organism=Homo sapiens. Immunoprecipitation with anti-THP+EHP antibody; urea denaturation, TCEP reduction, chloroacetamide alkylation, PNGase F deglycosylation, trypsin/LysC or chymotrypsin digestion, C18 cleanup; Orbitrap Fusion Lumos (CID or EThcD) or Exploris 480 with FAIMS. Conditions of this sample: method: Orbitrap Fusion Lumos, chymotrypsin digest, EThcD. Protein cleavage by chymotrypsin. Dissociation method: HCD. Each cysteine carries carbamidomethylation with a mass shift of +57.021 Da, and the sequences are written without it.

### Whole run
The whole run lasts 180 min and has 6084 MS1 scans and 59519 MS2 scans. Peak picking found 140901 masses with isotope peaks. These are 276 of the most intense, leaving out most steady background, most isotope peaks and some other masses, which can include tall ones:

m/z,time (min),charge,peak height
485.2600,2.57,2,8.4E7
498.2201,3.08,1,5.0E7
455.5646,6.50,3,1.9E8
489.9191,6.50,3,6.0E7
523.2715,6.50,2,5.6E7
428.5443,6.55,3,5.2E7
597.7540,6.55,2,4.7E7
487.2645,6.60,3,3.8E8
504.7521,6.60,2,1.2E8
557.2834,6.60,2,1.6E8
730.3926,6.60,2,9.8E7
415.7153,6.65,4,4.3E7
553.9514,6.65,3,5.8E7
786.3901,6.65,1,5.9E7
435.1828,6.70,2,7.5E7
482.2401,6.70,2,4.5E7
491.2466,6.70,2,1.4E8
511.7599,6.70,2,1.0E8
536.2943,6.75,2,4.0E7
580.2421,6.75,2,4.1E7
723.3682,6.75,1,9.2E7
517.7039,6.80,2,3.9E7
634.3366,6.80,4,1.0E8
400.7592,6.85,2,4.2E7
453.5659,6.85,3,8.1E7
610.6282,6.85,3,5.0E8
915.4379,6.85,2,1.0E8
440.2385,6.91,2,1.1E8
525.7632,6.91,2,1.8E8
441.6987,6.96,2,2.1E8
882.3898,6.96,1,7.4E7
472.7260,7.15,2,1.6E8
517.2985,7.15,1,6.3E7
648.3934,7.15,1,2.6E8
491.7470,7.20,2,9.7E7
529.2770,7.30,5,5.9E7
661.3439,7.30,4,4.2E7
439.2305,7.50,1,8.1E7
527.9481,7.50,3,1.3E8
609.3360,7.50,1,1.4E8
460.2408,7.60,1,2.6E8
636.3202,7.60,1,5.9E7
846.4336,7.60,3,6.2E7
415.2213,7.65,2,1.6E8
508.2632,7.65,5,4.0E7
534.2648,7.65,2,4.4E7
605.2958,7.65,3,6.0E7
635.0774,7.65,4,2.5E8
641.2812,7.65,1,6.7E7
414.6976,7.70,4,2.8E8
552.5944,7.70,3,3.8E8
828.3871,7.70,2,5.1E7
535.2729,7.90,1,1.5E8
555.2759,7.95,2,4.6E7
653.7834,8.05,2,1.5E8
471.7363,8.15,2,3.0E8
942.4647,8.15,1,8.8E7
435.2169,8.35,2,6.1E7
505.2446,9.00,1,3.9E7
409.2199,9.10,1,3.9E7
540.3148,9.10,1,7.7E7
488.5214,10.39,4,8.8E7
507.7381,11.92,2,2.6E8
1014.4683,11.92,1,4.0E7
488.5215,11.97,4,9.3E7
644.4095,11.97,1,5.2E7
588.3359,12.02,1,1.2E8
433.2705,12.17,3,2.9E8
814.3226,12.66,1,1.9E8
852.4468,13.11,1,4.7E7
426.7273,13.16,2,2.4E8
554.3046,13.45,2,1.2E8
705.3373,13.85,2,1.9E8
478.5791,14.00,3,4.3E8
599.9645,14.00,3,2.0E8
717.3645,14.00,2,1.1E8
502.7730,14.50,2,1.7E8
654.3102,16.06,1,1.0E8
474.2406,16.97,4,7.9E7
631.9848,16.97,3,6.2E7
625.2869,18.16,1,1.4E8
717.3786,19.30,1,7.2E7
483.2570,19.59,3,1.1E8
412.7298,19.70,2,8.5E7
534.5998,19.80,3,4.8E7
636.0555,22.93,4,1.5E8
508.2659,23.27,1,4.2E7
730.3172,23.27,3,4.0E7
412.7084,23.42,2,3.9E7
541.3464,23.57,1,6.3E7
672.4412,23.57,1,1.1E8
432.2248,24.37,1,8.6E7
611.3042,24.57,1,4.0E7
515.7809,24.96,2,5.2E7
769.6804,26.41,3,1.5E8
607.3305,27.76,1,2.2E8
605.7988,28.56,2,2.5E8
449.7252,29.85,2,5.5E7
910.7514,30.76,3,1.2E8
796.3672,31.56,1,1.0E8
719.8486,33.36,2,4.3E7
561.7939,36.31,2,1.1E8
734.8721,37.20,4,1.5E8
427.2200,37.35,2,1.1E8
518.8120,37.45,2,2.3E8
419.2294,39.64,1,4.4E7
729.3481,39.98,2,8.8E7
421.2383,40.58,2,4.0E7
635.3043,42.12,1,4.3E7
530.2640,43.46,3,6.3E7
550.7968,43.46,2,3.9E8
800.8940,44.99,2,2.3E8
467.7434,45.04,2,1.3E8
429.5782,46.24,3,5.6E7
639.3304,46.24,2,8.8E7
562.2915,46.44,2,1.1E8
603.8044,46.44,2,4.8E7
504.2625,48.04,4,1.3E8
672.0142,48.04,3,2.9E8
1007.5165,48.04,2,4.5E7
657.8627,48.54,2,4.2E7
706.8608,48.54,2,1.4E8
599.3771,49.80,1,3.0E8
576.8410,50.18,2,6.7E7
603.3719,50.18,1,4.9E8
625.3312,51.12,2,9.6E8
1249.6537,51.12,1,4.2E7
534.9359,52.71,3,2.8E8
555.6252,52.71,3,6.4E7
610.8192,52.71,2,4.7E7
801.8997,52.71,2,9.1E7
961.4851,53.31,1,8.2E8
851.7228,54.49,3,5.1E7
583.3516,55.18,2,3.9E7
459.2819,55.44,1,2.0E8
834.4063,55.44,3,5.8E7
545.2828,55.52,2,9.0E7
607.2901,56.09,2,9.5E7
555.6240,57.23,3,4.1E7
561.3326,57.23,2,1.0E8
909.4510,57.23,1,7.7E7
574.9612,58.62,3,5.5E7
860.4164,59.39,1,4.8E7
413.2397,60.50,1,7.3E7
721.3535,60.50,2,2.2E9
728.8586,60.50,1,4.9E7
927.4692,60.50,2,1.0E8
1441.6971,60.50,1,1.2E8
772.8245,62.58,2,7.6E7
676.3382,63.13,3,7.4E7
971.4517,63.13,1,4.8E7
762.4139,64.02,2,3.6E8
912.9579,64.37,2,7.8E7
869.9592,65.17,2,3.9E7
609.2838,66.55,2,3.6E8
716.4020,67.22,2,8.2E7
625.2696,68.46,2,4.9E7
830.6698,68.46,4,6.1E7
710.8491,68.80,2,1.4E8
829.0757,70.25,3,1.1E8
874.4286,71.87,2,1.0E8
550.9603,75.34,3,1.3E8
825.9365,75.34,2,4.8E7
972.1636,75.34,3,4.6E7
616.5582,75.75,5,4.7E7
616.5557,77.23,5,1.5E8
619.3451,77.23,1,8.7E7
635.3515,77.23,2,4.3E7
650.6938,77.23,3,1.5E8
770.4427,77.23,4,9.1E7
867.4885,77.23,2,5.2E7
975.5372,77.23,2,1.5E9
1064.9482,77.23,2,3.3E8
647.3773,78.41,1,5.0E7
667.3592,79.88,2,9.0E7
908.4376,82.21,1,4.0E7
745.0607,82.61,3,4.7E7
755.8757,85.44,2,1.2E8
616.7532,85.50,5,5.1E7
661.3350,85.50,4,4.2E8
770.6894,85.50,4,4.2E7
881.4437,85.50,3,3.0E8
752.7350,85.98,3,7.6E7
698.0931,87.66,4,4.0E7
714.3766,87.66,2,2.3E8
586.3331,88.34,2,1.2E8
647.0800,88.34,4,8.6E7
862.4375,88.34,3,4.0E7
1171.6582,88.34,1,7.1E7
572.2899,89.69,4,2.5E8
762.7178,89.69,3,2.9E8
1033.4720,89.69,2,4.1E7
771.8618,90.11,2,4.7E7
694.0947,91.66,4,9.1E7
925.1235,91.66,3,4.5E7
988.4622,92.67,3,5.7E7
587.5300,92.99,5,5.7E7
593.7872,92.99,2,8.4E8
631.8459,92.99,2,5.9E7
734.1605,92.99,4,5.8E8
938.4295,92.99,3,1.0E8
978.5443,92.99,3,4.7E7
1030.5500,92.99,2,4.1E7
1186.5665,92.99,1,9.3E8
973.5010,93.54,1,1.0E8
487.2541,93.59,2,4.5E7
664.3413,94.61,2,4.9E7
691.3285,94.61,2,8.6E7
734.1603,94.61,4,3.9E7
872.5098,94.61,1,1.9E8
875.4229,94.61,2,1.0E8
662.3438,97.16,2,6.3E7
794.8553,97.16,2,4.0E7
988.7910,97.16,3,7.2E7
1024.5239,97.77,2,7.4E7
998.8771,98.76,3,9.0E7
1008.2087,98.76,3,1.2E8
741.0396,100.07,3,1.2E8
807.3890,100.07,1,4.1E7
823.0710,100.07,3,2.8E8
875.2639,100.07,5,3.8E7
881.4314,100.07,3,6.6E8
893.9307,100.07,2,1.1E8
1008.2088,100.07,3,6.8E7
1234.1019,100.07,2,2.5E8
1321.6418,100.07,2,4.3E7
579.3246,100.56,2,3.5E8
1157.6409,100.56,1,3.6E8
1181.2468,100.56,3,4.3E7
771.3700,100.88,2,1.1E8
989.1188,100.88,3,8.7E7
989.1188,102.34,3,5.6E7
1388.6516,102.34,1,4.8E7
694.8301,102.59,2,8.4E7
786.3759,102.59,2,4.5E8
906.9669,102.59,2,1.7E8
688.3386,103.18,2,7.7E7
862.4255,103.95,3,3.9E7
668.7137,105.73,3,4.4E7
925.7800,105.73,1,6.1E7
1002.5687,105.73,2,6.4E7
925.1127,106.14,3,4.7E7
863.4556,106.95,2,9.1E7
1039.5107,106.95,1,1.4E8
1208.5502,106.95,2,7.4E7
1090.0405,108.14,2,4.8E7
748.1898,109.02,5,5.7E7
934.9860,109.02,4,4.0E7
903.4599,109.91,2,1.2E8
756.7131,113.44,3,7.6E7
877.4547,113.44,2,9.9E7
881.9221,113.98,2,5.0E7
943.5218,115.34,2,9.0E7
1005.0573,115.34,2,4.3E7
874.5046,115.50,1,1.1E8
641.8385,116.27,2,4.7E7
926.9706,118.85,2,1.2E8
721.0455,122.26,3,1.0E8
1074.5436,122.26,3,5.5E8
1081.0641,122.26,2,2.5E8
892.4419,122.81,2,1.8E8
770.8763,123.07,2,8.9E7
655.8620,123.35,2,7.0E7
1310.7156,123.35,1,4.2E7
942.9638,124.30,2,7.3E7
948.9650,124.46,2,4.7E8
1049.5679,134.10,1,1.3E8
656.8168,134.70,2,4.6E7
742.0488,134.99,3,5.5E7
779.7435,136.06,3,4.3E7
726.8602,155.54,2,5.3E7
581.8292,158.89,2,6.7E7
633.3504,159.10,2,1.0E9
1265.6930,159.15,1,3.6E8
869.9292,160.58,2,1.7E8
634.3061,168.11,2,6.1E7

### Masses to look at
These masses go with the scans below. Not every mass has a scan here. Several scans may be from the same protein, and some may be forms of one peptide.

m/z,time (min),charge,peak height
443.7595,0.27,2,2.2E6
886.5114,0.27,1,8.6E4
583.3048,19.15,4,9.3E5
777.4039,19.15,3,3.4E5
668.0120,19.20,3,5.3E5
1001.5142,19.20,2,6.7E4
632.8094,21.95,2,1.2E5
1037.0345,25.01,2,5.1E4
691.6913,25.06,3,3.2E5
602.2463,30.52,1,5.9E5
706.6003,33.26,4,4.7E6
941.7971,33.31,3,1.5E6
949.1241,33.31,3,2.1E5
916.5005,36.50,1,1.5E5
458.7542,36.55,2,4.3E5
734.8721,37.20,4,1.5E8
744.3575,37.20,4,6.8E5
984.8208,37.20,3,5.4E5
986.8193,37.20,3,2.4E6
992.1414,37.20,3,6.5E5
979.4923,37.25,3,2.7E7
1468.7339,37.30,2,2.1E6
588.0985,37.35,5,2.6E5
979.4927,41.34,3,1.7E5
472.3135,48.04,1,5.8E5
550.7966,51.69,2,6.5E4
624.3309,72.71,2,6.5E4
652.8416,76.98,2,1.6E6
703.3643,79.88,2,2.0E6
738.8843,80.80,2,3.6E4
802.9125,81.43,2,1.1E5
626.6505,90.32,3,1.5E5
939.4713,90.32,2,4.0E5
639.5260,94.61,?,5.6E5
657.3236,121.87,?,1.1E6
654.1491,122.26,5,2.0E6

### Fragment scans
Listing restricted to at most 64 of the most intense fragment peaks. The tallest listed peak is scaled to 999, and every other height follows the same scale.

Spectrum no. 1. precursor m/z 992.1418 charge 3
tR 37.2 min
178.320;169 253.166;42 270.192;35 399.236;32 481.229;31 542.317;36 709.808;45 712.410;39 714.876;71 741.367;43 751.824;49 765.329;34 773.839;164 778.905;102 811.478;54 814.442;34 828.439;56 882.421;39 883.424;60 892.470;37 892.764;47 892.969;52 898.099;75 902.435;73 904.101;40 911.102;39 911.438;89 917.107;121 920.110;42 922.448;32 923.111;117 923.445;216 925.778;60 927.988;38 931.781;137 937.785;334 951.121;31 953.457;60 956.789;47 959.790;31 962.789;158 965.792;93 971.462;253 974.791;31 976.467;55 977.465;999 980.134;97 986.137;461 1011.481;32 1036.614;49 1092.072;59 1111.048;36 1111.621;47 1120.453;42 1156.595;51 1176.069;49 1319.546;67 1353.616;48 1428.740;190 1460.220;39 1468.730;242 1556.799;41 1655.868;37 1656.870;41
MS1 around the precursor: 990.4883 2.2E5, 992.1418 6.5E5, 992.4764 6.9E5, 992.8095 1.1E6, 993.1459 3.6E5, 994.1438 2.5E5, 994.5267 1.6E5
Likeliest peptide: LREGKQVGSGVTTDQVQAEAKESGPTTY and a calcium ion in place of two protons (+37.947 Da), position not fixed by the fragments [fairly confident]
Protein: Immunoglobulin heavy constant mu (IGHM, P01871) (or a close relative)
Fragment ions: 253.166 b2-NH3; 270.192 b2; 399.236 b3; 481.229 y4; 709.808 y13++; 712.410 b6; 714.876 b14++; 765.329 y14-NH3++; 773.839 y14++; 778.905 b15++; 811.478 b7; 828.439 b16++; 882.421 y8; 892.470 b17++; 892.969 b17++ isotope; 927.988 b18++; 953.457 y9; 986.137 parent-H2O+++; 1011.481 b19++; 1111.048 b21++; 1111.621 b11; 1120.453 y10; 1319.546 y12; 1428.740 b14; 1556.799 b15; 1655.868 b16; 1656.870 b16 isotope

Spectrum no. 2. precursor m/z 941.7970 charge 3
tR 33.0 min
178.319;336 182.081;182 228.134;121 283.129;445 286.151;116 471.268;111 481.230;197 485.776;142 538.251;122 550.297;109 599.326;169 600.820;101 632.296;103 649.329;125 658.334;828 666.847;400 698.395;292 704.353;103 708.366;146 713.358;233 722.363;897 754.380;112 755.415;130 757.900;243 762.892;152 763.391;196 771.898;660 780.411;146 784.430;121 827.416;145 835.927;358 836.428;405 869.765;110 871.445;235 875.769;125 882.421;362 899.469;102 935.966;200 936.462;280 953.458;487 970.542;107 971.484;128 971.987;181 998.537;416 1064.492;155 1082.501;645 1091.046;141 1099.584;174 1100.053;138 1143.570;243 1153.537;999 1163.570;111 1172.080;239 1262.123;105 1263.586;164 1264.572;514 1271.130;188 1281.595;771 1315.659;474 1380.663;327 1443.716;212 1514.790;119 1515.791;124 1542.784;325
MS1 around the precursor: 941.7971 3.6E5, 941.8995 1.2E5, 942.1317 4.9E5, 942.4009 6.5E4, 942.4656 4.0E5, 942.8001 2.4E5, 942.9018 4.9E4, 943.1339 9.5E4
Against scan 1, the neutral mass is about 151.03 Da lighter. Shared peaks include that scan's y4, y8 and y9. Shifted by that mass, divided by the ion's charge: that scan's b19++ to 935.966 (b18++ here).
Likeliest peptide: REGKQVGSGVTTDQVQAEAKESGPTTY [confident]
Protein: Immunoglobulin heavy constant mu (IGHM, P01871) (or a close relative)
Fragment ions: 182.081 y1; 228.134 QV internal; 283.129 y2; 286.151 b2; 471.268 b4; 481.230 y4; 538.251 y5; 550.297 b11++; 599.326 b5; 600.820 b12++; 632.296 y12-H2O++; 649.329 b13-H2O++; 658.334 b13++; 698.395 b6; 713.358 b14-H2O++; 722.363 b14++; 755.415 b7; 762.892 b15-H2O++; 763.391 b15-NH3++; 771.898 b15++; 827.416 b16-NH3++; 835.927 b16++; 836.428 b16++ isotope; 871.445 b17++; 882.421 y8; 899.469 b9; 935.966 b18++; 936.462 b18++ isotope; 953.458 y9; 970.542 a10; 971.484 b19++; 971.987 b19++ isotope; 998.537 b10; 1064.492 y10-H2O; 1082.501 y10; 1091.046 b21-H2O++; 1099.584 b11; 1100.053 b21++; 1143.570 b22++; 1153.537 y11; 1163.570 b23-NH3++; 1172.080 b23++; 1262.123 b25-H2O++; 1263.586 y12-H2O; 1264.572 y12-NH3; 1271.130 b25++; 1281.595 y12; 1315.659 b13; 1380.663 y13; 1443.716 b14; 1514.790 a15; 1515.791 a15 isotope; 1542.784 b15

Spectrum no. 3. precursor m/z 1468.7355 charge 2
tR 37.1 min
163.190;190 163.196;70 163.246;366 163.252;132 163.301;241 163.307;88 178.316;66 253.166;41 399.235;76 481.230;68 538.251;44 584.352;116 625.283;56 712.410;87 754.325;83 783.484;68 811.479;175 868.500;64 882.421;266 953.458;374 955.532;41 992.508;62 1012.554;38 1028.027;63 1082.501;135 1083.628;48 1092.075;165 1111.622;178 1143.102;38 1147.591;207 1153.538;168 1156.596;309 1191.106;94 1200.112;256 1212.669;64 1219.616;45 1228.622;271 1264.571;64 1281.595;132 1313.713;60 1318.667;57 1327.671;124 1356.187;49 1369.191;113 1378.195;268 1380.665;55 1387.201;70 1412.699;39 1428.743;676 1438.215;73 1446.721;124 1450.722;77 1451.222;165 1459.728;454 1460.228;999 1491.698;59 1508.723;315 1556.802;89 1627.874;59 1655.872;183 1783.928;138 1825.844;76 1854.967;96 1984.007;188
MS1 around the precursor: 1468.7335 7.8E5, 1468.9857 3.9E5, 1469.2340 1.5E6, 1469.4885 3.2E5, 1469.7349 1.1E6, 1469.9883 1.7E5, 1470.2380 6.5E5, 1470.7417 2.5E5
Relative to scan 1, the neutral mass is about 37.95 Da lighter. Shared peaks include that scan's b7, b11, b14, b15, b16, y4, y8 and y9. Moved by the same mass, divided by the ion's charge: scan 1's b19++ to 992.508, b21++ to 1092.075, y10 to 1082.501, y12 to 1281.595.
Likeliest peptide: LREGKQVGSGVTTDQVQAEAKESGPTTY [confident]
Protein: Immunoglobulin heavy constant mu (IGHM, P01871) (or a close relative)
Fragment ions: 253.166 b2-NH3; 399.235 b3; 481.230 y4; 538.251 y5; 584.352 b5; 625.283 y6; 712.410 b6; 754.325 y7; 783.484 a7; 811.479 b7; 868.500 b8; 882.421 y8; 953.458 y9; 955.532 b9; 992.508 b19++; 1012.554 b10; 1028.027 b20++; 1082.501 y10; 1083.628 a11; 1092.075 b21++; 1111.622 b11; 1147.591 b22-H2O++; 1153.538 y11; 1156.596 b22++; 1191.106 b23-H2O++; 1200.112 b23++; 1212.669 b12; 1219.616 b24-H2O++; 1228.622 b24++; 1264.571 y12-NH3; 1281.595 y12; 1313.713 b13; 1318.667 b26-H2O++; 1327.671 b26++; 1369.191 b27-H2O++; 1378.195 b27++; 1380.665 y13; 1428.743 b14; 1459.728 parent-H2O++; 1460.228 parent-NH3++; 1491.698 y14-NH3; 1508.723 y14; 1556.802 b15; 1627.874 a16; 1655.872 b16; 1783.928 b17; 1825.844 y17; 1854.967 b18; 1984.007 b19

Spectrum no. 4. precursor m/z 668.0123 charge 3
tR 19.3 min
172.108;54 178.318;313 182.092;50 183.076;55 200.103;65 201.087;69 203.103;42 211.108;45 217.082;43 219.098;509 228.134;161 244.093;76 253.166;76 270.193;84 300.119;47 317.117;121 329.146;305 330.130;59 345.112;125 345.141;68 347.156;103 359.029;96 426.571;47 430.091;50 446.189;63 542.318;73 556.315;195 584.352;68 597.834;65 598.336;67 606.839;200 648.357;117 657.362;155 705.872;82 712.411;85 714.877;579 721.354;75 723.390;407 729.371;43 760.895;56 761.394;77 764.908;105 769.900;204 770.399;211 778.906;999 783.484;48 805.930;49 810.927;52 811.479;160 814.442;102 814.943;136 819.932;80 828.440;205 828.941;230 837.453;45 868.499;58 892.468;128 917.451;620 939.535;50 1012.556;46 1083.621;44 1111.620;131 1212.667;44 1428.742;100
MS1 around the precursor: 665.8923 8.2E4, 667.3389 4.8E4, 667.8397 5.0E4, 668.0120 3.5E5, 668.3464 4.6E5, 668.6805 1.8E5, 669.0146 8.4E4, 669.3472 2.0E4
Compared with scan 3, the neutral mass is about 934.44 Da lighter. The peaks in common include scan 3's b5, b6, b7, b8, b10, b11, b12 and b14. Moved by the same mass: scan 3's y11 to 219.098 (y2 here), y12 to 347.156 (y3 here).
Likeliest peptide: LREGKQVGSGVTTDQVQAE [confident]
Protein: Immunoglobulin heavy constant mu (IGHM, P01871) (or a close relative)
Fragment ions: 172.108 QA-CO internal; 200.103 QA internal; 201.087 y2-H2O; 203.103 TT internal; 217.082 TD internal; 219.098 y2; 228.134 QV internal; 244.093 DQ internal; 253.166 b2-NH3; 270.193 b2; 329.146 y3-H2O; 330.130 y3-NH3; 345.141 TDQ internal; 347.156 y3; 446.189 TTDQ internal; 556.315 b11++; 584.352 b5; 597.834 b12-H2O++; 598.336 b12-H2O++ isotope; 606.839 b12++; 648.357 b13-H2O++; 657.362 b13++; 705.872 b14-H2O++; 712.411 b6; 714.877 b14++; 769.900 b15-H2O++; 770.399 b15-NH3++; 778.906 b15++; 783.484 a7; 811.479 b7; 819.932 b16-NH3++; 828.440 b16++; 828.941 b16++ isotope; 868.499 b8; 892.468 b17++; 1012.556 b10; 1083.621 a11; 1111.620 b11; 1212.667 b12; 1428.742 b14

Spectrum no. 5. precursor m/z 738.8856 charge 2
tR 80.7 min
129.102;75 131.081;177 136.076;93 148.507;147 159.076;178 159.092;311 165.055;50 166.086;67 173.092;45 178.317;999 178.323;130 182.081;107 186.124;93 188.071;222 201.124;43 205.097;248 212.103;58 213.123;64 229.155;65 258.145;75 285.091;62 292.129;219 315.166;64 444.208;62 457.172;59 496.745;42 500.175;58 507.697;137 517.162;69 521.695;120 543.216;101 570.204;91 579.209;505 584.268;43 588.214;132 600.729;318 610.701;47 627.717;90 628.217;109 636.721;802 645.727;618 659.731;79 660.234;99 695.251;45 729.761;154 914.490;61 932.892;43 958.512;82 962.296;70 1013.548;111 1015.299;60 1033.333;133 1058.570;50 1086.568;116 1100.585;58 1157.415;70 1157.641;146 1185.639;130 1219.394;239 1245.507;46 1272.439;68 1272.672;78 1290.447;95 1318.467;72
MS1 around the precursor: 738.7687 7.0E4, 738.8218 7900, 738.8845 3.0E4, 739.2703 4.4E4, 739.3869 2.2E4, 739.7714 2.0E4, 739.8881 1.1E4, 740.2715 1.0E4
Likeliest peptide: ATGFSPRQIQVSW [confident]
Protein: Immunoglobulin heavy constant mu (IGHM, P01871)
Fragment ions: 159.092 immonium W; 173.092 b2; 205.097 y1; 212.103 b3-H2O; 292.129 y2; 958.512 b9; 1013.548 y8; 1058.570 a10; 1086.568 b10; 1100.585 y9; 1157.641 a11; 1185.639 b11; 1272.672 b12

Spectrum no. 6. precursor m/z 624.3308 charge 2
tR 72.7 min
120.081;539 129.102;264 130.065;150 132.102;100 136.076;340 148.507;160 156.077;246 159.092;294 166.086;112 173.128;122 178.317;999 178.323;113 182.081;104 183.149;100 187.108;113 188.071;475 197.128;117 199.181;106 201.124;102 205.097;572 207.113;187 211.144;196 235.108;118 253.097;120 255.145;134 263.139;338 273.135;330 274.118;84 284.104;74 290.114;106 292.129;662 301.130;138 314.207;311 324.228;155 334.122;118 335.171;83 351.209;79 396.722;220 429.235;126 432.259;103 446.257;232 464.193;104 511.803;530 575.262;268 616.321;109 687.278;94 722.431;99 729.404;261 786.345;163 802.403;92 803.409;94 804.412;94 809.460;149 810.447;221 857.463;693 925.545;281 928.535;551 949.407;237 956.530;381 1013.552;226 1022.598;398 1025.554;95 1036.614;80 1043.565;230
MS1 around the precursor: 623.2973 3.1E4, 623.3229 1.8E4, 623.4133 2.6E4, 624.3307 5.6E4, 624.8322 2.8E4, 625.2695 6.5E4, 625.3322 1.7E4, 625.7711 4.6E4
Compared with scan 5, the neutral mass is about 229.11 Da lighter. The peaks in common include that scan's y1, y2 and y8. Shifted by that mass: that scan's b9 to 729.404 (b6 here), b10 to 857.463 (b7 here), b11 to 956.530 (b8 here), b12 to 1043.565 (b9 here).
Likeliest peptide: FSPRQIQVSW [confident]
Protein: Immunoglobulin heavy constant mu (IGHM, P01871)
Fragment ions: 120.081 immonium F; 159.092 immonium W; 205.097 y1; 207.113 a2; 235.108 b2; 274.118 y2-H2O; 292.129 y2; 429.235 b7++; 616.321 b5; 722.431 PRQIQV internal; 729.404 b6; 857.463 b7; 928.535 a8; 956.530 b8; 1013.552 y8; 1025.554 b9-H2O; 1043.565 b9

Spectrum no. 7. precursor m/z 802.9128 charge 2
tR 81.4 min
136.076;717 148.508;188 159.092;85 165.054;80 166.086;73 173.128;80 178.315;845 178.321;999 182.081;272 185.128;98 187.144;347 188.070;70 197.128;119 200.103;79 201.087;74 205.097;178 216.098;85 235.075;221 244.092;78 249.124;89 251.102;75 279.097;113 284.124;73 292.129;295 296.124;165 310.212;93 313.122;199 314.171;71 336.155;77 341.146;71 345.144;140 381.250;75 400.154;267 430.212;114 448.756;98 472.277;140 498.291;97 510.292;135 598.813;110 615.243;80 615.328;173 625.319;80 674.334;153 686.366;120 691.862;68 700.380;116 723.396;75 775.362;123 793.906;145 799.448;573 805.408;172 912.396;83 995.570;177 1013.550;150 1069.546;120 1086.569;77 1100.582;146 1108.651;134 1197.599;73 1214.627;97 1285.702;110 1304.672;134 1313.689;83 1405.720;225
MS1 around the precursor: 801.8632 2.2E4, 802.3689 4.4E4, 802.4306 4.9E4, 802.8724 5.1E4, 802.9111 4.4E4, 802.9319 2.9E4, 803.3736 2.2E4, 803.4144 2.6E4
Against scan 5, this peptide measures about 128.05 Da heavier. The peaks in common include scan 5's y1, y2, y8 and y9. Shifted by that mass: that scan's b9 to 1086.569 (b10 here), b10 to 1214.627 (b11 here), b11 to 1313.689 (b12 here).
Likeliest peptide: QATGFSPRQIQVSW [confident]
Protein: Immunoglobulin heavy constant mu (IGHM, P01871)
Fragment ions: 159.092 immonium W; 200.103 b2; 205.097 y1; 284.124 b3-NH3; 292.129 y2; 341.146 b4-NH3; 598.813 b11-H2O++; 615.328 y10-H2O++; 691.862 b13-H2O++; 793.906 parent-H2O++; 1013.550 y8; 1069.546 b10-NH3; 1086.569 b10; 1100.582 y9; 1197.599 b11-NH3; 1214.627 b11; 1285.702 a12; 1304.672 y11; 1313.689 b12; 1405.720 y12

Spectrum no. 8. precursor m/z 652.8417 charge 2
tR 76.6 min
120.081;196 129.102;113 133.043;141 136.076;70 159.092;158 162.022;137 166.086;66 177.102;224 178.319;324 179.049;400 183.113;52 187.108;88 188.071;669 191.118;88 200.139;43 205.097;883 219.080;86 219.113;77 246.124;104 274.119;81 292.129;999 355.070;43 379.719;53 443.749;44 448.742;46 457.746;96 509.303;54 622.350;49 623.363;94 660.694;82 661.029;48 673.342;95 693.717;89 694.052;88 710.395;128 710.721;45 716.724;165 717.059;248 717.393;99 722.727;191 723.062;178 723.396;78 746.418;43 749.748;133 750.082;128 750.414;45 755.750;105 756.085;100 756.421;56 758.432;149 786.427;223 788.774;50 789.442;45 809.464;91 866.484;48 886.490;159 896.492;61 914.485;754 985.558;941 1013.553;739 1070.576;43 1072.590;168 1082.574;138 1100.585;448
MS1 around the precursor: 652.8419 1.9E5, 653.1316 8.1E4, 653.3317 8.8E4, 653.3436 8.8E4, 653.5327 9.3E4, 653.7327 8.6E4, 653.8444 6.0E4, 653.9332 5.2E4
Compared with scan 6, this peptide measures about 57.02 Da heavier. Shifted by that mass, divided by the ion's charge: that scan's b2 to 292.129 (b3 here), b5 to 673.342 (b6 here), b6 to 786.427 (b7 here), b7 to 914.485 (b8 here), b7++ to 457.746 (b8++ here).
Likeliest peptide: GFSPRQIQVSW [confident]
Protein: Immunoglobulin heavy constant mu (IGHM, P01871)
Fragment ions: 120.081 immonium F; 159.092 immonium W; 177.102 a2; 187.108 VS internal; 205.097 b2; 274.119 b3-H2O; 292.129 b3; 448.742 b8-H2O++; 457.746 b8++; 623.363 PRQIQ internal; 673.342 b6; 758.432 a7; 786.427 b7; 886.490 a8; 914.485 b8; 985.558 a9; 1013.553 b9; 1072.590 a10; 1082.574 b10-H2O; 1100.585 b10

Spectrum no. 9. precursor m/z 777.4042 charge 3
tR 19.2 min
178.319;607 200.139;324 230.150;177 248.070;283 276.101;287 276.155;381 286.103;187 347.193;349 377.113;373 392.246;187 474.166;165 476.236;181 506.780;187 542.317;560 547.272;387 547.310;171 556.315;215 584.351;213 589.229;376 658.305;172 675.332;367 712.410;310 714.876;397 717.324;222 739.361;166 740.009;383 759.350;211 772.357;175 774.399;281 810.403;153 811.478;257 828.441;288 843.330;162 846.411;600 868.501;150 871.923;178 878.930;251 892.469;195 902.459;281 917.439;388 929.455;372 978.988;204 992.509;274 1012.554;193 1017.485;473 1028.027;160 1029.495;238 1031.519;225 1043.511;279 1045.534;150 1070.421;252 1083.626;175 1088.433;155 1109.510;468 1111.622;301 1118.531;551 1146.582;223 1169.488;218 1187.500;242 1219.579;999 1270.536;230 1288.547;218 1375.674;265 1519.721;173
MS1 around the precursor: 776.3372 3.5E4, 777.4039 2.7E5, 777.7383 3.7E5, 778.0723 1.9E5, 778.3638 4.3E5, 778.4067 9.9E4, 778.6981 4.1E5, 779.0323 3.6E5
Relative to scan 4, the neutral mass is about 328.18 Da heavier. Shared peaks include that scan's b7, b8, b10, b11, b11++, b14++, b16++ and b17++. Shifted by that mass: scan 4's y2 to 547.272 (y5 here), y3 to 675.332 (y6 here).
Likeliest peptide: LREGKQVGSGVTTDQVQAEAKE [confident]
Protein: Immunoglobulin heavy constant mu (IGHM, P01871) (or a close relative)
Fragment ions: 200.139 AK internal; 276.155 y2; 347.193 y3; 476.236 y4; 506.780 b10++; 547.272 y5; 547.310 b11-H2O++; 556.315 b11++; 584.351 b5; 658.305 y6-NH3; 675.332 y6; 712.410 b6; 714.876 b14++; 774.399 y7; 811.478 b7; 828.441 b16++; 868.501 b8; 892.469 b17++; 902.459 y8; 929.455 y18-NH3++; 992.509 b19++; 1012.554 b10; 1017.485 y9; 1028.027 b20++; 1083.626 a11; 1111.622 b11; 1118.531 y10; 1219.579 y11; 1375.674 y13; 1519.721 y15

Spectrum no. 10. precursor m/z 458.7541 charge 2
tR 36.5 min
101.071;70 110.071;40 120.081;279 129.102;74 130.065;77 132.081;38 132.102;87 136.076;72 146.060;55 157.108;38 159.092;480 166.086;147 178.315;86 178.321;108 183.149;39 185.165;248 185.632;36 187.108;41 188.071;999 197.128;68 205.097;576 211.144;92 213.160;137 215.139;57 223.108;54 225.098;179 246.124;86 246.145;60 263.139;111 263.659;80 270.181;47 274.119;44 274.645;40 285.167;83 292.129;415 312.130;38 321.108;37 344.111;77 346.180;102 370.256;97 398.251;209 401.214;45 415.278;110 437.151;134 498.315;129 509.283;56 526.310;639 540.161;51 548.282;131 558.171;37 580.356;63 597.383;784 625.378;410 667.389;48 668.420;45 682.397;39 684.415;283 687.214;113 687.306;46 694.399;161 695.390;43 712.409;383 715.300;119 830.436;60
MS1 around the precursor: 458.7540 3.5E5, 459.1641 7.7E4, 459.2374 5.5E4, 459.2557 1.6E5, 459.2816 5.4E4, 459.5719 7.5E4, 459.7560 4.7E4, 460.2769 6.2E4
Relative to scan 6, the neutral mass is about 331.15 Da lighter. Recurring here: scan 6's y1 and y2. Moved by the same mass, divided by the ion's charge: that scan's b5 to 285.167 (b2 here), b6 to 398.251 (b3 here), b7 to 526.310 (b4 here), b7++ to 263.659 (b4++ here), b8 to 625.378 (b5 here).
Likeliest peptide: RQIQVSW [confident]
Protein: Immunoglobulin heavy constant mu (IGHM, P01871)
Fragment ions: 101.071 immonium Q; 159.092 immonium W; 205.097 y1; 263.659 b4++; 274.119 y2-H2O; 285.167 b2; 292.129 y2; 370.256 a3; 398.251 b3; 498.315 a4; 509.283 b4-NH3; 526.310 b4; 597.383 a5; 625.378 b5; 684.415 a6; 694.399 b6-H2O; 695.390 b6-NH3; 712.409 b6

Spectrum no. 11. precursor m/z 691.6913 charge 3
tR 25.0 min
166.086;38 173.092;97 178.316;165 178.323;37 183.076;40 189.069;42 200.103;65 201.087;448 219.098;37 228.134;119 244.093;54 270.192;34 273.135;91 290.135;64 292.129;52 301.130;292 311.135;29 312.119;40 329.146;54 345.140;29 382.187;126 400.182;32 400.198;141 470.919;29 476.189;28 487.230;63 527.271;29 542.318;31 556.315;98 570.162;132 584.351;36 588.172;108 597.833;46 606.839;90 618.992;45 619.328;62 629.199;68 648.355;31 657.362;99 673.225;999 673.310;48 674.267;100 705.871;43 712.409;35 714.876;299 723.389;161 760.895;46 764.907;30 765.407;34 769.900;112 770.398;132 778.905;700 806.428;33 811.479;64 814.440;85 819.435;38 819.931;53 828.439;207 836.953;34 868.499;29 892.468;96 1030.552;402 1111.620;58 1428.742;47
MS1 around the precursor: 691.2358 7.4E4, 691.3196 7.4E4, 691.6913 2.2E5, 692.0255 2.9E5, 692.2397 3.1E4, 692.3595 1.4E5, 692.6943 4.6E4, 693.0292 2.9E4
Against scan 4, this peptide measures about 71.04 Da heavier. The peaks in common include that scan's b11++, b12++, b13++, b14, b14++, b15++, b16++ and b17++. Shifted by that mass: that scan's y2 to 290.135 (y3 here).
Likeliest peptide: LREGKQVGSGVTTDQVQAEA [confident]
Protein: Immunoglobulin heavy constant mu (IGHM, P01871) (or a close relative)
Fragment ions: 200.103 QA internal; 201.087 y2-H2O; 219.098 y2; 228.134 QV internal; 244.093 DQ internal; 270.192 b2; 290.135 y3; 311.135 QAE-H2O internal; 329.146 QAE internal; 345.140 TDQ internal; 400.182 y4-H2O; 556.315 b11++; 584.351 b5; 597.833 b12-H2O++; 606.839 b12++; 648.355 b13-H2O++; 657.362 b13++; 705.871 b14-H2O++; 712.409 b6; 714.876 b14++; 769.900 b15-H2O++; 770.398 b15-NH3++; 778.905 b15++; 811.479 b7; 819.435 b16-H2O++; 819.931 b16-NH3++; 828.439 b16++; 868.499 b8; 892.468 b17++; 1111.620 b11; 1428.742 b14

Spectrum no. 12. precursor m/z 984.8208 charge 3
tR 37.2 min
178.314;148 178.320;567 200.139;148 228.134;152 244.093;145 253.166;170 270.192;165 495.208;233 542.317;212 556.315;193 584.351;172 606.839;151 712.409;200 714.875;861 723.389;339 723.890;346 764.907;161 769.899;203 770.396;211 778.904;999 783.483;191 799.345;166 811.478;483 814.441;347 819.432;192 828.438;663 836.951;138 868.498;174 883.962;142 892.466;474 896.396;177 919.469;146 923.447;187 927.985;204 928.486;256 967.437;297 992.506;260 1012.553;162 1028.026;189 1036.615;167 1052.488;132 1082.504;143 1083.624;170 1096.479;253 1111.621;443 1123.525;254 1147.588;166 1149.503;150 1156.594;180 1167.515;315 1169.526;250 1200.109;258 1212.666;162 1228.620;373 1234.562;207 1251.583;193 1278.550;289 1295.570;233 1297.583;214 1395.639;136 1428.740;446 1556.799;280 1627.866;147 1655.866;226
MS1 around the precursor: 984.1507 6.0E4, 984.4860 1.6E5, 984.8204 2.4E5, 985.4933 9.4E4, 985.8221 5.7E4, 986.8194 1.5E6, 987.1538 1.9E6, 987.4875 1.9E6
Against scan 3, this peptide measures about 15.98 Da heavier. Shared peaks include scan 3's b14, b15, b16, b19++, b20++, b22++, b23++ and b24++. Moved by the same mass: that scan's y11 to 1169.526, y12 to 1297.583.
Likeliest peptide: LREGKQVGSGVTTDQVQAEAKESGP[+15.9949]TTY [leaning]
Protein: Immunoglobulin heavy constant mu (IGHM, P01871) (or a close relative), if the peptide is right
Fragment ions: 200.139 AK internal; 228.134 QV internal; 244.093 DQ internal; 253.166 b2-NH3; 270.192 b2; 556.315 b11++; 584.351 b5; 606.839 b12++; 712.409 b6; 714.875 b14++; 769.899 b15-H2O++; 770.396 b15-NH3++; 778.904 b15++; 783.483 a7; 811.478 b7; 819.432 b16-H2O++; 828.438 b16++; 868.498 b8; 883.962 b17-NH3++; 892.466 b17++; 919.469 b18-NH3++; 927.985 b18++; 928.486 b18++ isotope; 992.506 b19++; 1012.553 b10; 1028.026 b20++; 1083.624 a11; 1111.621 b11; 1147.588 b22-H2O++; 1156.594 b22++; 1169.526 y11; 1200.109 b23++; 1212.666 b12; 1228.620 b24++; 1297.583 y12; 1428.740 b14; 1556.799 b15; 1627.866 a16; 1655.866 b16

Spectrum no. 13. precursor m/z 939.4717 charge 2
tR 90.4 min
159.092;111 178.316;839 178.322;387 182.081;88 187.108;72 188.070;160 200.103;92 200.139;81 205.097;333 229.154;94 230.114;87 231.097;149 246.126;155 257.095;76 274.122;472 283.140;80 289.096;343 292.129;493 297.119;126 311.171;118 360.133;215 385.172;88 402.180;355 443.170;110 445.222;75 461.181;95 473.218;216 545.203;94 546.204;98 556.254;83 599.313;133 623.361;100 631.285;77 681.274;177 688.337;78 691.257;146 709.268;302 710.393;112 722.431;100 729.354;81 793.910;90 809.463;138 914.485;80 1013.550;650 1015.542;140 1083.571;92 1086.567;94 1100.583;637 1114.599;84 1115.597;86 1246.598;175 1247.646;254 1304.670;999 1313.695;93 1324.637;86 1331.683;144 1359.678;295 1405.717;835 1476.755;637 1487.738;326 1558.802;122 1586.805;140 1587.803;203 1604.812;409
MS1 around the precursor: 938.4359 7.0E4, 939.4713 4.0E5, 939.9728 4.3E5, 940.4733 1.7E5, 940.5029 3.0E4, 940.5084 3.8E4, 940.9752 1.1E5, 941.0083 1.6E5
Against scan 7, this peptide measures about 273.12 Da heavier. The peaks in common include scan 7's y1, y2, y8, y9, y11 and y12. Shifted by that mass: scan 7's b2 to 473.218 (b4 here), b10 to 1359.678 (b12 here), b11 to 1487.738 (b13 here), b12 to 1586.805 (b14 here).
Likeliest peptide: ICQATGFSPRQIQVSW [confident]
Protein: Immunoglobulin heavy constant mu (IGHM, P01871)
Fragment ions: 159.092 immonium W; 187.108 VS internal; 200.103 QA internal; 205.097 y1; 230.114 ATG internal; 246.126 a2; 274.122 b2; 289.096 CQ internal; 292.129 y2; 360.133 CQA internal; 402.180 b3; 445.222 a4; 461.181 CQAT internal; 473.218 b4; 556.254 b5-H2O; 623.361 PRQIQ internal; 631.285 b6; 722.431 PRQIQV internal; 793.910 b14++; 1013.550 y8; 1100.583 y9; 1246.598 b11; 1247.646 y10; 1304.670 y11; 1331.683 a12; 1359.678 b12; 1405.717 y12; 1476.755 y13; 1487.738 b13; 1558.802 a14; 1586.805 b14; 1587.803 b14 isotope; 1604.812 y14

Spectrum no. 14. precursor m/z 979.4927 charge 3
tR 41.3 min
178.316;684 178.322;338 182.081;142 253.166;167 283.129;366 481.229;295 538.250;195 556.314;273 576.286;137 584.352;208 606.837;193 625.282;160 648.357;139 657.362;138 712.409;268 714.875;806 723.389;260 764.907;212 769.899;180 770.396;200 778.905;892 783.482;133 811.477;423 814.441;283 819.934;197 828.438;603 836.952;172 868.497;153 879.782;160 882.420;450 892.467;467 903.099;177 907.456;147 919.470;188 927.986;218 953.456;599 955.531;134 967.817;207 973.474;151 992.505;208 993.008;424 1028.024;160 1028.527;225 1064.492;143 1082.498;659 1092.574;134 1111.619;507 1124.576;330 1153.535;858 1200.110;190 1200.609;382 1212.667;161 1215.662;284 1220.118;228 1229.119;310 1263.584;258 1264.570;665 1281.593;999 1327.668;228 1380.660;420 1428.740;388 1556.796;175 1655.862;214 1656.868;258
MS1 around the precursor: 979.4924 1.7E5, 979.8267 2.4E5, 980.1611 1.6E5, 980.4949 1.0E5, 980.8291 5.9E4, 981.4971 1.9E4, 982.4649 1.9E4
The same neutral mass as scan 3, in a different charge state, but 4 min later. Recurring here: scan 3's y5, y6, y8, y9, y10, y11, y12 and y13.
Likeliest peptide: LREGKQVGSGVTTDQVQAEAKESGPTTY [confident]
Protein: Immunoglobulin heavy constant mu (IGHM, P01871) (or a close relative)
Fragment ions: 182.081 y1; 253.166 b2-NH3; 283.129 y2; 481.229 y4; 538.250 y5; 556.314 b11++; 584.352 b5; 606.837 b12++; 625.282 y6; 648.357 b13-H2O++; 657.362 b13++; 712.409 b6; 714.875 b14++; 769.899 b15-H2O++; 770.396 b15-NH3++; 778.905 b15++; 783.482 a7; 811.477 b7; 828.438 b16++; 868.497 b8; 882.420 y8; 892.467 b17++; 919.470 b18-NH3++; 927.986 b18++; 953.456 y9; 955.531 b9; 992.505 b19++; 993.008 b19++ isotope; 1028.024 b20++; 1028.527 b20++ isotope; 1064.492 y10-H2O; 1082.498 y10; 1111.619 b11; 1153.535 y11; 1200.110 b23++; 1200.609 b23++ isotope; 1212.667 b12; 1220.118 b24-NH3++; 1263.584 y12-H2O; 1264.570 y12-NH3; 1281.593 y12; 1327.668 b26++; 1380.660 y13; 1428.740 b14; 1556.796 b15; 1655.862 b16; 1656.868 b16 isotope

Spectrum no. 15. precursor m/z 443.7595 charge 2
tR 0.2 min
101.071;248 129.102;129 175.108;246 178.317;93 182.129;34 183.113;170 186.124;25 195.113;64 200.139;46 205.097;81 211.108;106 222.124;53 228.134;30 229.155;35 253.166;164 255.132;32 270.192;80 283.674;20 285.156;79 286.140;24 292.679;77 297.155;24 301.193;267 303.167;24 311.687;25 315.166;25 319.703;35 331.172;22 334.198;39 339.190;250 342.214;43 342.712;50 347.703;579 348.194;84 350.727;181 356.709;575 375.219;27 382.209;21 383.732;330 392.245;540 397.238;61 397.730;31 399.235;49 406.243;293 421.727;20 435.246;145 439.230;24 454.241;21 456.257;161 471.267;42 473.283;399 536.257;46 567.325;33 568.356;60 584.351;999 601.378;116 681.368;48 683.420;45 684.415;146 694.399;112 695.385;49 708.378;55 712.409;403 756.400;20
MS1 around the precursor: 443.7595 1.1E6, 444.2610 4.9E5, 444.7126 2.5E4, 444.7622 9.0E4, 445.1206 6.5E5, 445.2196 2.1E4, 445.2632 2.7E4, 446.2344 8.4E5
Compared with scan 4, this peptide measures about 1115.51 Da lighter. The peaks in common include scan 4's b2, b5 and b6.
Likeliest peptide: LREGKQVG [confident]
Protein: Immunoglobulin heavy constant mu (IGHM, P01871) (or a close relative)
Fragment ions: 101.071 immonium Q; 175.108 y2; 186.124 GK internal; 200.139 QV-CO internal; 228.134 QV internal; 253.166 b2-NH3; 270.192 b2; 283.674 b5-H2O++; 285.156 y3-H2O; 286.140 y3-NH3; 292.679 b5++; 297.155 EGK-H2O internal; 303.167 y3; 315.166 EGK internal; 347.703 b6-H2O++; 348.194 b6-NH3++; 356.709 b6++; 382.209 b3-NH3; 397.238 b7-H2O++; 397.730 b7-NH3++; 399.235 b3; 406.243 b7++; 435.246 parent-NH3++; 439.230 b4-NH3; 456.257 b4; 471.267 REGK internal; 567.325 b5-NH3; 584.351 b5; 684.415 a6; 694.399 b6-H2O; 695.385 b6-NH3; 712.409 b6; 756.400 y7-NH3

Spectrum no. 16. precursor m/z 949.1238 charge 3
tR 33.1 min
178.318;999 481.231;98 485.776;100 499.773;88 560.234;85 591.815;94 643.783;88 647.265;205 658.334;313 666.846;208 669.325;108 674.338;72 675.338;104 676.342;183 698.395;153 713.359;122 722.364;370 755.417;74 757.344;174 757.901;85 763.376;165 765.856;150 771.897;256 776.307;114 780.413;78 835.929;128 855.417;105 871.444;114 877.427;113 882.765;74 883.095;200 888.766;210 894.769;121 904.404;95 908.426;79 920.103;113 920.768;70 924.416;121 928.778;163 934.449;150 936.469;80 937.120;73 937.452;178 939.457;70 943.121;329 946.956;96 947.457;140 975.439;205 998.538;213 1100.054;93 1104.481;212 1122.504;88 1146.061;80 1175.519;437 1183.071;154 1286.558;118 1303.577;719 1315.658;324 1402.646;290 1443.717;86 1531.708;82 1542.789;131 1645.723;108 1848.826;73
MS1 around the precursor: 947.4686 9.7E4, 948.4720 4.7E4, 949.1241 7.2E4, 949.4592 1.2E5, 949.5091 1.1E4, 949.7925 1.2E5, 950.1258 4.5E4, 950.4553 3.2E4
Likeliest peptide: no reliable match

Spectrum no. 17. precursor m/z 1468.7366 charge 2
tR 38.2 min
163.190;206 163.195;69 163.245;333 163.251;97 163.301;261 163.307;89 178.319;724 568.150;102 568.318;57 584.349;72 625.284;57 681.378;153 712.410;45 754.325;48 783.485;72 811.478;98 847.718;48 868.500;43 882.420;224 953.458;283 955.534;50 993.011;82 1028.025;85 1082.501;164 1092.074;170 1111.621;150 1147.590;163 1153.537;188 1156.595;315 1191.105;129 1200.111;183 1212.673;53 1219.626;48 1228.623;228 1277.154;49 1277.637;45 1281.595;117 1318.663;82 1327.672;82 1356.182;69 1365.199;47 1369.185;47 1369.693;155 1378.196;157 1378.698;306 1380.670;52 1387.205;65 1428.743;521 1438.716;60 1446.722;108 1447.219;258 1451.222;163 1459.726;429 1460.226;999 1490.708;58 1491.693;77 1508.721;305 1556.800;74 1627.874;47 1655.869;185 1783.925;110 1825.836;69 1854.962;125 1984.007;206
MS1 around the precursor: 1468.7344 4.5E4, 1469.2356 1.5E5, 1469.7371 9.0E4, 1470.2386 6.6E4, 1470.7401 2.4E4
Same precursor as scan 3. Shared peaks include scan 3's y8, y9, y10, y11, y12, y13, y14 and y17.
Likeliest peptide: LREGKQVGSGVTTDQVQAEAKESGPTTY [confident]
Protein: Immunoglobulin heavy constant mu (IGHM, P01871) (or a close relative)
Fragment ions: 584.349 b5; 625.284 y6; 712.410 b6; 754.325 y7; 783.485 a7; 811.478 b7; 868.500 b8; 882.420 y8; 953.458 y9; 955.534 b9; 1028.025 b20++; 1082.501 y10; 1092.074 b21++; 1111.621 b11; 1147.590 b22-H2O++; 1153.537 y11; 1156.595 b22++; 1191.105 b23-H2O++; 1200.111 b23++; 1212.673 b12; 1219.626 b24-H2O++; 1228.623 b24++; 1277.154 b25++; 1281.595 y12; 1318.663 b26-H2O++; 1327.672 b26++; 1369.185 b27-H2O++; 1369.693 b27-NH3++; 1378.196 b27++; 1378.698 b27++ isotope; 1380.670 y13; 1428.743 b14; 1459.726 parent-H2O++; 1460.226 parent-NH3++; 1490.708 y14-H2O; 1491.693 y14-NH3; 1508.721 y14; 1556.800 b15; 1627.874 a16; 1655.869 b16; 1783.925 b17; 1825.836 y17; 1854.962 b18; 1984.007 b19

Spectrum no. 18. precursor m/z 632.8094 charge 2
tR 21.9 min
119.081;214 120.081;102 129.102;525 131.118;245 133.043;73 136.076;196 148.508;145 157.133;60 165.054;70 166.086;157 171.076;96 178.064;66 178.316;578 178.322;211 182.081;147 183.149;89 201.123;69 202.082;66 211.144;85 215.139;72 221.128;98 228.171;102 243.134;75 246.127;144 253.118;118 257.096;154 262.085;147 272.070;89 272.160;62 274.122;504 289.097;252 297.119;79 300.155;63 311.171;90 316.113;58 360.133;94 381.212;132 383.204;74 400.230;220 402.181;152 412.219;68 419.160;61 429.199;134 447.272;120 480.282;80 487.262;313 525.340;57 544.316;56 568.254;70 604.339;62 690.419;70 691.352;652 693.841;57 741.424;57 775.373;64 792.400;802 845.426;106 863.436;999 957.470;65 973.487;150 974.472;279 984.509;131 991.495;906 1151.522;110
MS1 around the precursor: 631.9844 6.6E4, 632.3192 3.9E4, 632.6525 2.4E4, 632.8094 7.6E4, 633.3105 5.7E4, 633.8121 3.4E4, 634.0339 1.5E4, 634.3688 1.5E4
Relative to scan 13, the neutral mass is about 613.32 Da lighter. The peaks in common include that scan's b2 and b3. Moved by the same mass: scan 13's y8 to 400.230 (y3 here), y9 to 487.262 (y4 here), y11 to 691.352 (y6 here), y12 to 792.400 (y7 here), y13 to 863.436 (y8 here).
Likeliest peptide: ICQATGFSPRQ [confident]
Protein: Immunoglobulin heavy constant mu (IGHM, P01871) (or a close relative)
Fragment ions: 120.081 immonium F; 133.043 immonium C(cam); 246.127 a2; 274.122 b2; 289.097 CQ internal; 360.133 CQA internal; 383.204 y3-NH3; 400.230 y3; 402.181 b3; 487.262 y4; 691.352 y6; 775.373 y7-NH3; 792.400 y7; 845.426 y8-H2O; 863.436 y8; 973.487 y9-H2O; 974.472 y9-NH3; 991.495 y9; 1151.522 y10

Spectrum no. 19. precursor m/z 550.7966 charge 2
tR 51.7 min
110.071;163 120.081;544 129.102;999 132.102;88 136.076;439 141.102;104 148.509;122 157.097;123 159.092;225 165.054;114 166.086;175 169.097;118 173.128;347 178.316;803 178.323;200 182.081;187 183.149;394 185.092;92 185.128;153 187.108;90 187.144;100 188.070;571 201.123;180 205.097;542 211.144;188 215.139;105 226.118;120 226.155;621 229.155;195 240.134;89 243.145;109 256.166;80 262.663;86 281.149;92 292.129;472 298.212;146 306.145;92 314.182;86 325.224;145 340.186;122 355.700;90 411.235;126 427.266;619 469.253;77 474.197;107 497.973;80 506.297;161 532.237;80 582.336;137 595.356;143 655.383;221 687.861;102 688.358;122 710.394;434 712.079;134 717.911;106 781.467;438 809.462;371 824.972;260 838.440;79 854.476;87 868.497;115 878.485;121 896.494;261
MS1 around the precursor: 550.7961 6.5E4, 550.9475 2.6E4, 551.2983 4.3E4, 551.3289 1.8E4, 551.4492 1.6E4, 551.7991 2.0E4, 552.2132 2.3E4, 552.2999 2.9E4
Compared with scan 6, the neutral mass is about 147.07 Da lighter. Recurring here: scan 6's y1 and y2. Shifted by that mass, divided by the ion's charge: scan 6's b5 to 469.253 (b4 here), b6 to 582.336 (b5 here), b7 to 710.394 (b6 here), b7++ to 355.700 (b6++ here), b8 to 809.462 (b7 here).
Likeliest peptide: SPRQIQVSW [confident]
Protein: Immunoglobulin heavy constant mu (IGHM, P01871)
Fragment ions: 157.097 a2; 159.092 immonium W; 185.092 b2; 205.097 y1; 292.129 y2; 355.700 b6++; 469.253 b4; 582.336 b5; 710.394 b6; 781.467 a7; 809.462 b7; 868.497 a8; 878.485 b8-H2O; 896.494 b8

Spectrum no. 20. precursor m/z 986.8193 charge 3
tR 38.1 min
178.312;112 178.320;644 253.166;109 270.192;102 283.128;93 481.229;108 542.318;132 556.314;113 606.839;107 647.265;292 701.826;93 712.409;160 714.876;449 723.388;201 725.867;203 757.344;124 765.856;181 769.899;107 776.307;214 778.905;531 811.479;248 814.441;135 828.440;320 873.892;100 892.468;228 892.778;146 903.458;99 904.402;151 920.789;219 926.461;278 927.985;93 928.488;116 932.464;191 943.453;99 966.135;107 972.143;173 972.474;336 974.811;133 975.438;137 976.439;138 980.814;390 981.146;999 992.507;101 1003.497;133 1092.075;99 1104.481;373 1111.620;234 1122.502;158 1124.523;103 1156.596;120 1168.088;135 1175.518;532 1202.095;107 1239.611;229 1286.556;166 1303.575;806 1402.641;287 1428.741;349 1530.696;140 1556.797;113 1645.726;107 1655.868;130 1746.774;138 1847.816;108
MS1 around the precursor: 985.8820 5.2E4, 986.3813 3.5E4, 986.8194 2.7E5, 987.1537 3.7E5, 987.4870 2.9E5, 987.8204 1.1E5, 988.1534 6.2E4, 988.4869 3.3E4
Likeliest peptide: not identified

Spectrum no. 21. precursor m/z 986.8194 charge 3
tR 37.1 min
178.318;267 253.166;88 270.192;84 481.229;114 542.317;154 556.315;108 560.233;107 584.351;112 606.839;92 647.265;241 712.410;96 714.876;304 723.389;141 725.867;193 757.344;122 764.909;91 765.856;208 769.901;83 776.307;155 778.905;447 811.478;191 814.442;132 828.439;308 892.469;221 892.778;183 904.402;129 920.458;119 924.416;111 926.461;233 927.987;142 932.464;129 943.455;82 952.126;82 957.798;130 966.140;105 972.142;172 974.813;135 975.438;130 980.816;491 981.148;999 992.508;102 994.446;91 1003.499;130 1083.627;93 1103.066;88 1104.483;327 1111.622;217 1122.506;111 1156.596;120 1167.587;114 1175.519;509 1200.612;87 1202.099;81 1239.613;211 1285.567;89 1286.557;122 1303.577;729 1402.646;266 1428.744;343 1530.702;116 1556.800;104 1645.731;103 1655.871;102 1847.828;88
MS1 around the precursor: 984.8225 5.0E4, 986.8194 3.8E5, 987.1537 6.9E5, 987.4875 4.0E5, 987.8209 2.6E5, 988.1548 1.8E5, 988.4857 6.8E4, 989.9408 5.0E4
Likeliest peptide: no peptide assigned

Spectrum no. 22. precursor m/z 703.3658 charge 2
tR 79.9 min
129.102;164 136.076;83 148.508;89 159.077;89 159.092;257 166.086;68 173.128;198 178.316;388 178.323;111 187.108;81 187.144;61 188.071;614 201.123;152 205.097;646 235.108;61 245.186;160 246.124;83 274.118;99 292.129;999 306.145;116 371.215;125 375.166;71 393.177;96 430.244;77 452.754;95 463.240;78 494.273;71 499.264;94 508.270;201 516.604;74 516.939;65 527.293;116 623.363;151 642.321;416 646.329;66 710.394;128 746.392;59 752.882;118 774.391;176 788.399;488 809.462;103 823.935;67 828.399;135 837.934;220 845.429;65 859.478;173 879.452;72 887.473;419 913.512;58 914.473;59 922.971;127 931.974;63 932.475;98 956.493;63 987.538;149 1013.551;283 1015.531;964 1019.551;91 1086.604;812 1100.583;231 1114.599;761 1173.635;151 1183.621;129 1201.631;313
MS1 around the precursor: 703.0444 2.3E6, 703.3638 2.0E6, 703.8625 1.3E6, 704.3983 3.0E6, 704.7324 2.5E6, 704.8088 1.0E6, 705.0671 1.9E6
Compared with scan 5, this peptide measures about 71.04 Da lighter. The peaks in common include that scan's y1, y2, y8 and y9. Shifted by that mass: scan 5's b9 to 887.473 (b8 here), b10 to 1015.531 (b9 here), b11 to 1114.599 (b10 here), b12 to 1201.631 (b11 here).
Likeliest peptide: TGFSPRQIQVSW [confident]
Protein: Immunoglobulin heavy constant mu (IGHM, P01871)
Fragment ions: 159.077 b2; 159.092 immonium W; 187.108 VS internal; 205.097 y1; 235.108 FS internal; 274.118 y2-H2O; 292.129 y2; 306.145 b3; 375.166 b4-H2O; 393.177 b4; 499.264 b9-H2O++; 508.270 b9++; 623.363 PRQIQ internal; 646.329 b6; 746.392 a7; 774.391 b7; 859.478 a8; 887.473 b8; 987.538 a9; 1013.551 y8; 1015.531 b9; 1086.604 a10; 1100.583 y9; 1114.599 b10; 1173.635 a11; 1183.621 b11-H2O; 1201.631 b11

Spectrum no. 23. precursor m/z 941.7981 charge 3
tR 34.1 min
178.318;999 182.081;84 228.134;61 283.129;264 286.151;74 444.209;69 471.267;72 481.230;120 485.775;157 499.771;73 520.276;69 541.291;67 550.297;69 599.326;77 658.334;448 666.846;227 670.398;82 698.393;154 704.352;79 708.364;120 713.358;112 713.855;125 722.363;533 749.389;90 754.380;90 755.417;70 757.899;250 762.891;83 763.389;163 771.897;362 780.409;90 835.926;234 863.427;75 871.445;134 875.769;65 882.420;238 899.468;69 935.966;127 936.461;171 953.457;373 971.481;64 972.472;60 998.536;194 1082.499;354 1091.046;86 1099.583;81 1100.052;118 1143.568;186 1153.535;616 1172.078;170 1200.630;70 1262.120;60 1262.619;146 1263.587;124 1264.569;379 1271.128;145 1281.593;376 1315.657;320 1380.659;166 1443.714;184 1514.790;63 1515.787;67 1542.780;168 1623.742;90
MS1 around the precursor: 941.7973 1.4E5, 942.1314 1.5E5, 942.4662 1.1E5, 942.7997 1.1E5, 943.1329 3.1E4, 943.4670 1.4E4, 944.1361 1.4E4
The same precursor as scan 2. Recurring here: scan 2's y2, y4, y8, y9, y10, y11, y12 and y13.
Likeliest peptide: REGKQVGSGVTTDQVQAEAKESGPTTY [confident]
Protein: Immunoglobulin heavy constant mu (IGHM, P01871) (or a close relative)
Fragment ions: 182.081 y1; 228.134 QV internal; 283.129 y2; 286.151 b2; 444.209 TDQV internal; 471.267 b4; 481.230 y4; 499.771 b10++; 541.291 b11-H2O++; 550.297 b11++; 599.326 b5; 658.334 b13++; 670.398 a6; 698.393 b6; 713.358 b14-H2O++; 713.855 b14-NH3++; 722.363 b14++; 755.417 b7; 762.891 b15-H2O++; 763.389 b15-NH3++; 771.897 b15++; 835.926 b16++; 871.445 b17++; 882.420 y8; 899.468 b9; 935.966 b18++; 936.461 b18++ isotope; 953.457 y9; 971.481 b19++; 998.536 b10; 1082.499 y10; 1091.046 b21-H2O++; 1099.583 b11; 1100.052 b21++; 1143.568 b22++; 1153.535 y11; 1172.078 b23++; 1200.630 b12; 1262.120 b25-H2O++; 1262.619 b25-NH3++; 1263.587 y12-H2O; 1264.569 y12-NH3; 1271.128 b25++; 1281.593 y12; 1315.657 b13; 1380.659 y13; 1443.714 b14; 1514.790 a15; 1515.787 a15 isotope; 1542.780 b15; 1623.742 y15

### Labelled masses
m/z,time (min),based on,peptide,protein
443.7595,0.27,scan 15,LREGKQVG,IGHM (or a close relative)
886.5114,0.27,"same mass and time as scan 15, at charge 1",LREGKQVG,IGHM (or a close relative)
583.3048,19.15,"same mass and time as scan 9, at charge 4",LREGKQVGSGVTTDQVQAEAKE,IGHM (or a close relative)
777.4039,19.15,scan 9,LREGKQVGSGVTTDQVQAEAKE,IGHM (or a close relative)
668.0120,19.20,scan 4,LREGKQVGSGVTTDQVQAE,IGHM (or a close relative)
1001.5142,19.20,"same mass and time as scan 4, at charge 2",LREGKQVGSGVTTDQVQAE,IGHM (or a close relative)
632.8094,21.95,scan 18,ICQATGFSPRQ,IGHM (or a close relative)
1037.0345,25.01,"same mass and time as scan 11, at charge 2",LREGKQVGSGVTTDQVQAEA,IGHM (or a close relative)
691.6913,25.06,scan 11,LREGKQVGSGVTTDQVQAEA,IGHM (or a close relative)
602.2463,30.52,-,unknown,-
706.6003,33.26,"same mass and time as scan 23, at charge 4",REGKQVGSGVTTDQVQAEAKESGPTTY,IGHM (or a close relative)
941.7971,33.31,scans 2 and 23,REGKQVGSGVTTDQVQAEAKESGPTTY,IGHM (or a close relative)
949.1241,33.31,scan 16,unknown,-
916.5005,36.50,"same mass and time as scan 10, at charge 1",RQIQVSW,IGHM
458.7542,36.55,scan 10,RQIQVSW,IGHM
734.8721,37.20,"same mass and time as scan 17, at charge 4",LREGKQVGSGVTTDQVQAEAKESGPTTY,IGHM (or a close relative)
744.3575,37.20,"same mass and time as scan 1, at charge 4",LREGKQVGSGVTTDQVQAEAKESGPTTY with a calcium ion in place of two protons (+37.947 Da); the site is not settled,IGHM (or a close relative)
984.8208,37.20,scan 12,LREGKQVGSGVTTDQVQAEAKESGP[+15.9949]TTY (uncertain),"IGHM (or a close relative), if the peptide is right"
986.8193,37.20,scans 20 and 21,unknown,-
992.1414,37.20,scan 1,LREGKQVGSGVTTDQVQAEAKESGPTTY + a calcium ion in place of two protons (+37.947 Da) (site open),IGHM (or a close relative)
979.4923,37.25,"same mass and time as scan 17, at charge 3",LREGKQVGSGVTTDQVQAEAKESGPTTY,IGHM (or a close relative)
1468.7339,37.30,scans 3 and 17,LREGKQVGSGVTTDQVQAEAKESGPTTY,IGHM (or a close relative)
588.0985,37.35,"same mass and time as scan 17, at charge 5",LREGKQVGSGVTTDQVQAEAKESGPTTY,IGHM (or a close relative)
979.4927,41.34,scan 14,LREGKQVGSGVTTDQVQAEAKESGPTTY,IGHM (or a close relative)
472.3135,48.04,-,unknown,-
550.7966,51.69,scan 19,SPRQIQVSW,IGHM
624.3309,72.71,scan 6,FSPRQIQVSW,IGHM
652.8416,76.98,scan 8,GFSPRQIQVSW,IGHM
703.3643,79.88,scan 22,TGFSPRQIQVSW,IGHM
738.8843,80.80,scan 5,ATGFSPRQIQVSW,IGHM
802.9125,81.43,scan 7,QATGFSPRQIQVSW,IGHM
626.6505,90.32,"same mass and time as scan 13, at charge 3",ICQATGFSPRQIQVSW,IGHM
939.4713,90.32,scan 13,ICQATGFSPRQIQVSW,IGHM
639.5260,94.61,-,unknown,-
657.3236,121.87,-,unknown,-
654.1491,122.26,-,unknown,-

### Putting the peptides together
- Scans 1, 2, 3, 4, 5, 6, 7, 8, 9, 10, 11, 13, 14, 15, 17, 18, 19, 22 and 23: 15 peptides of Immunoglobulin heavy constant mu (IGHM, P01871). These scans cover residues 133-176 of its 474 residues. 7 of the peptides could also come from a close relative. Scan 12 may belong here too.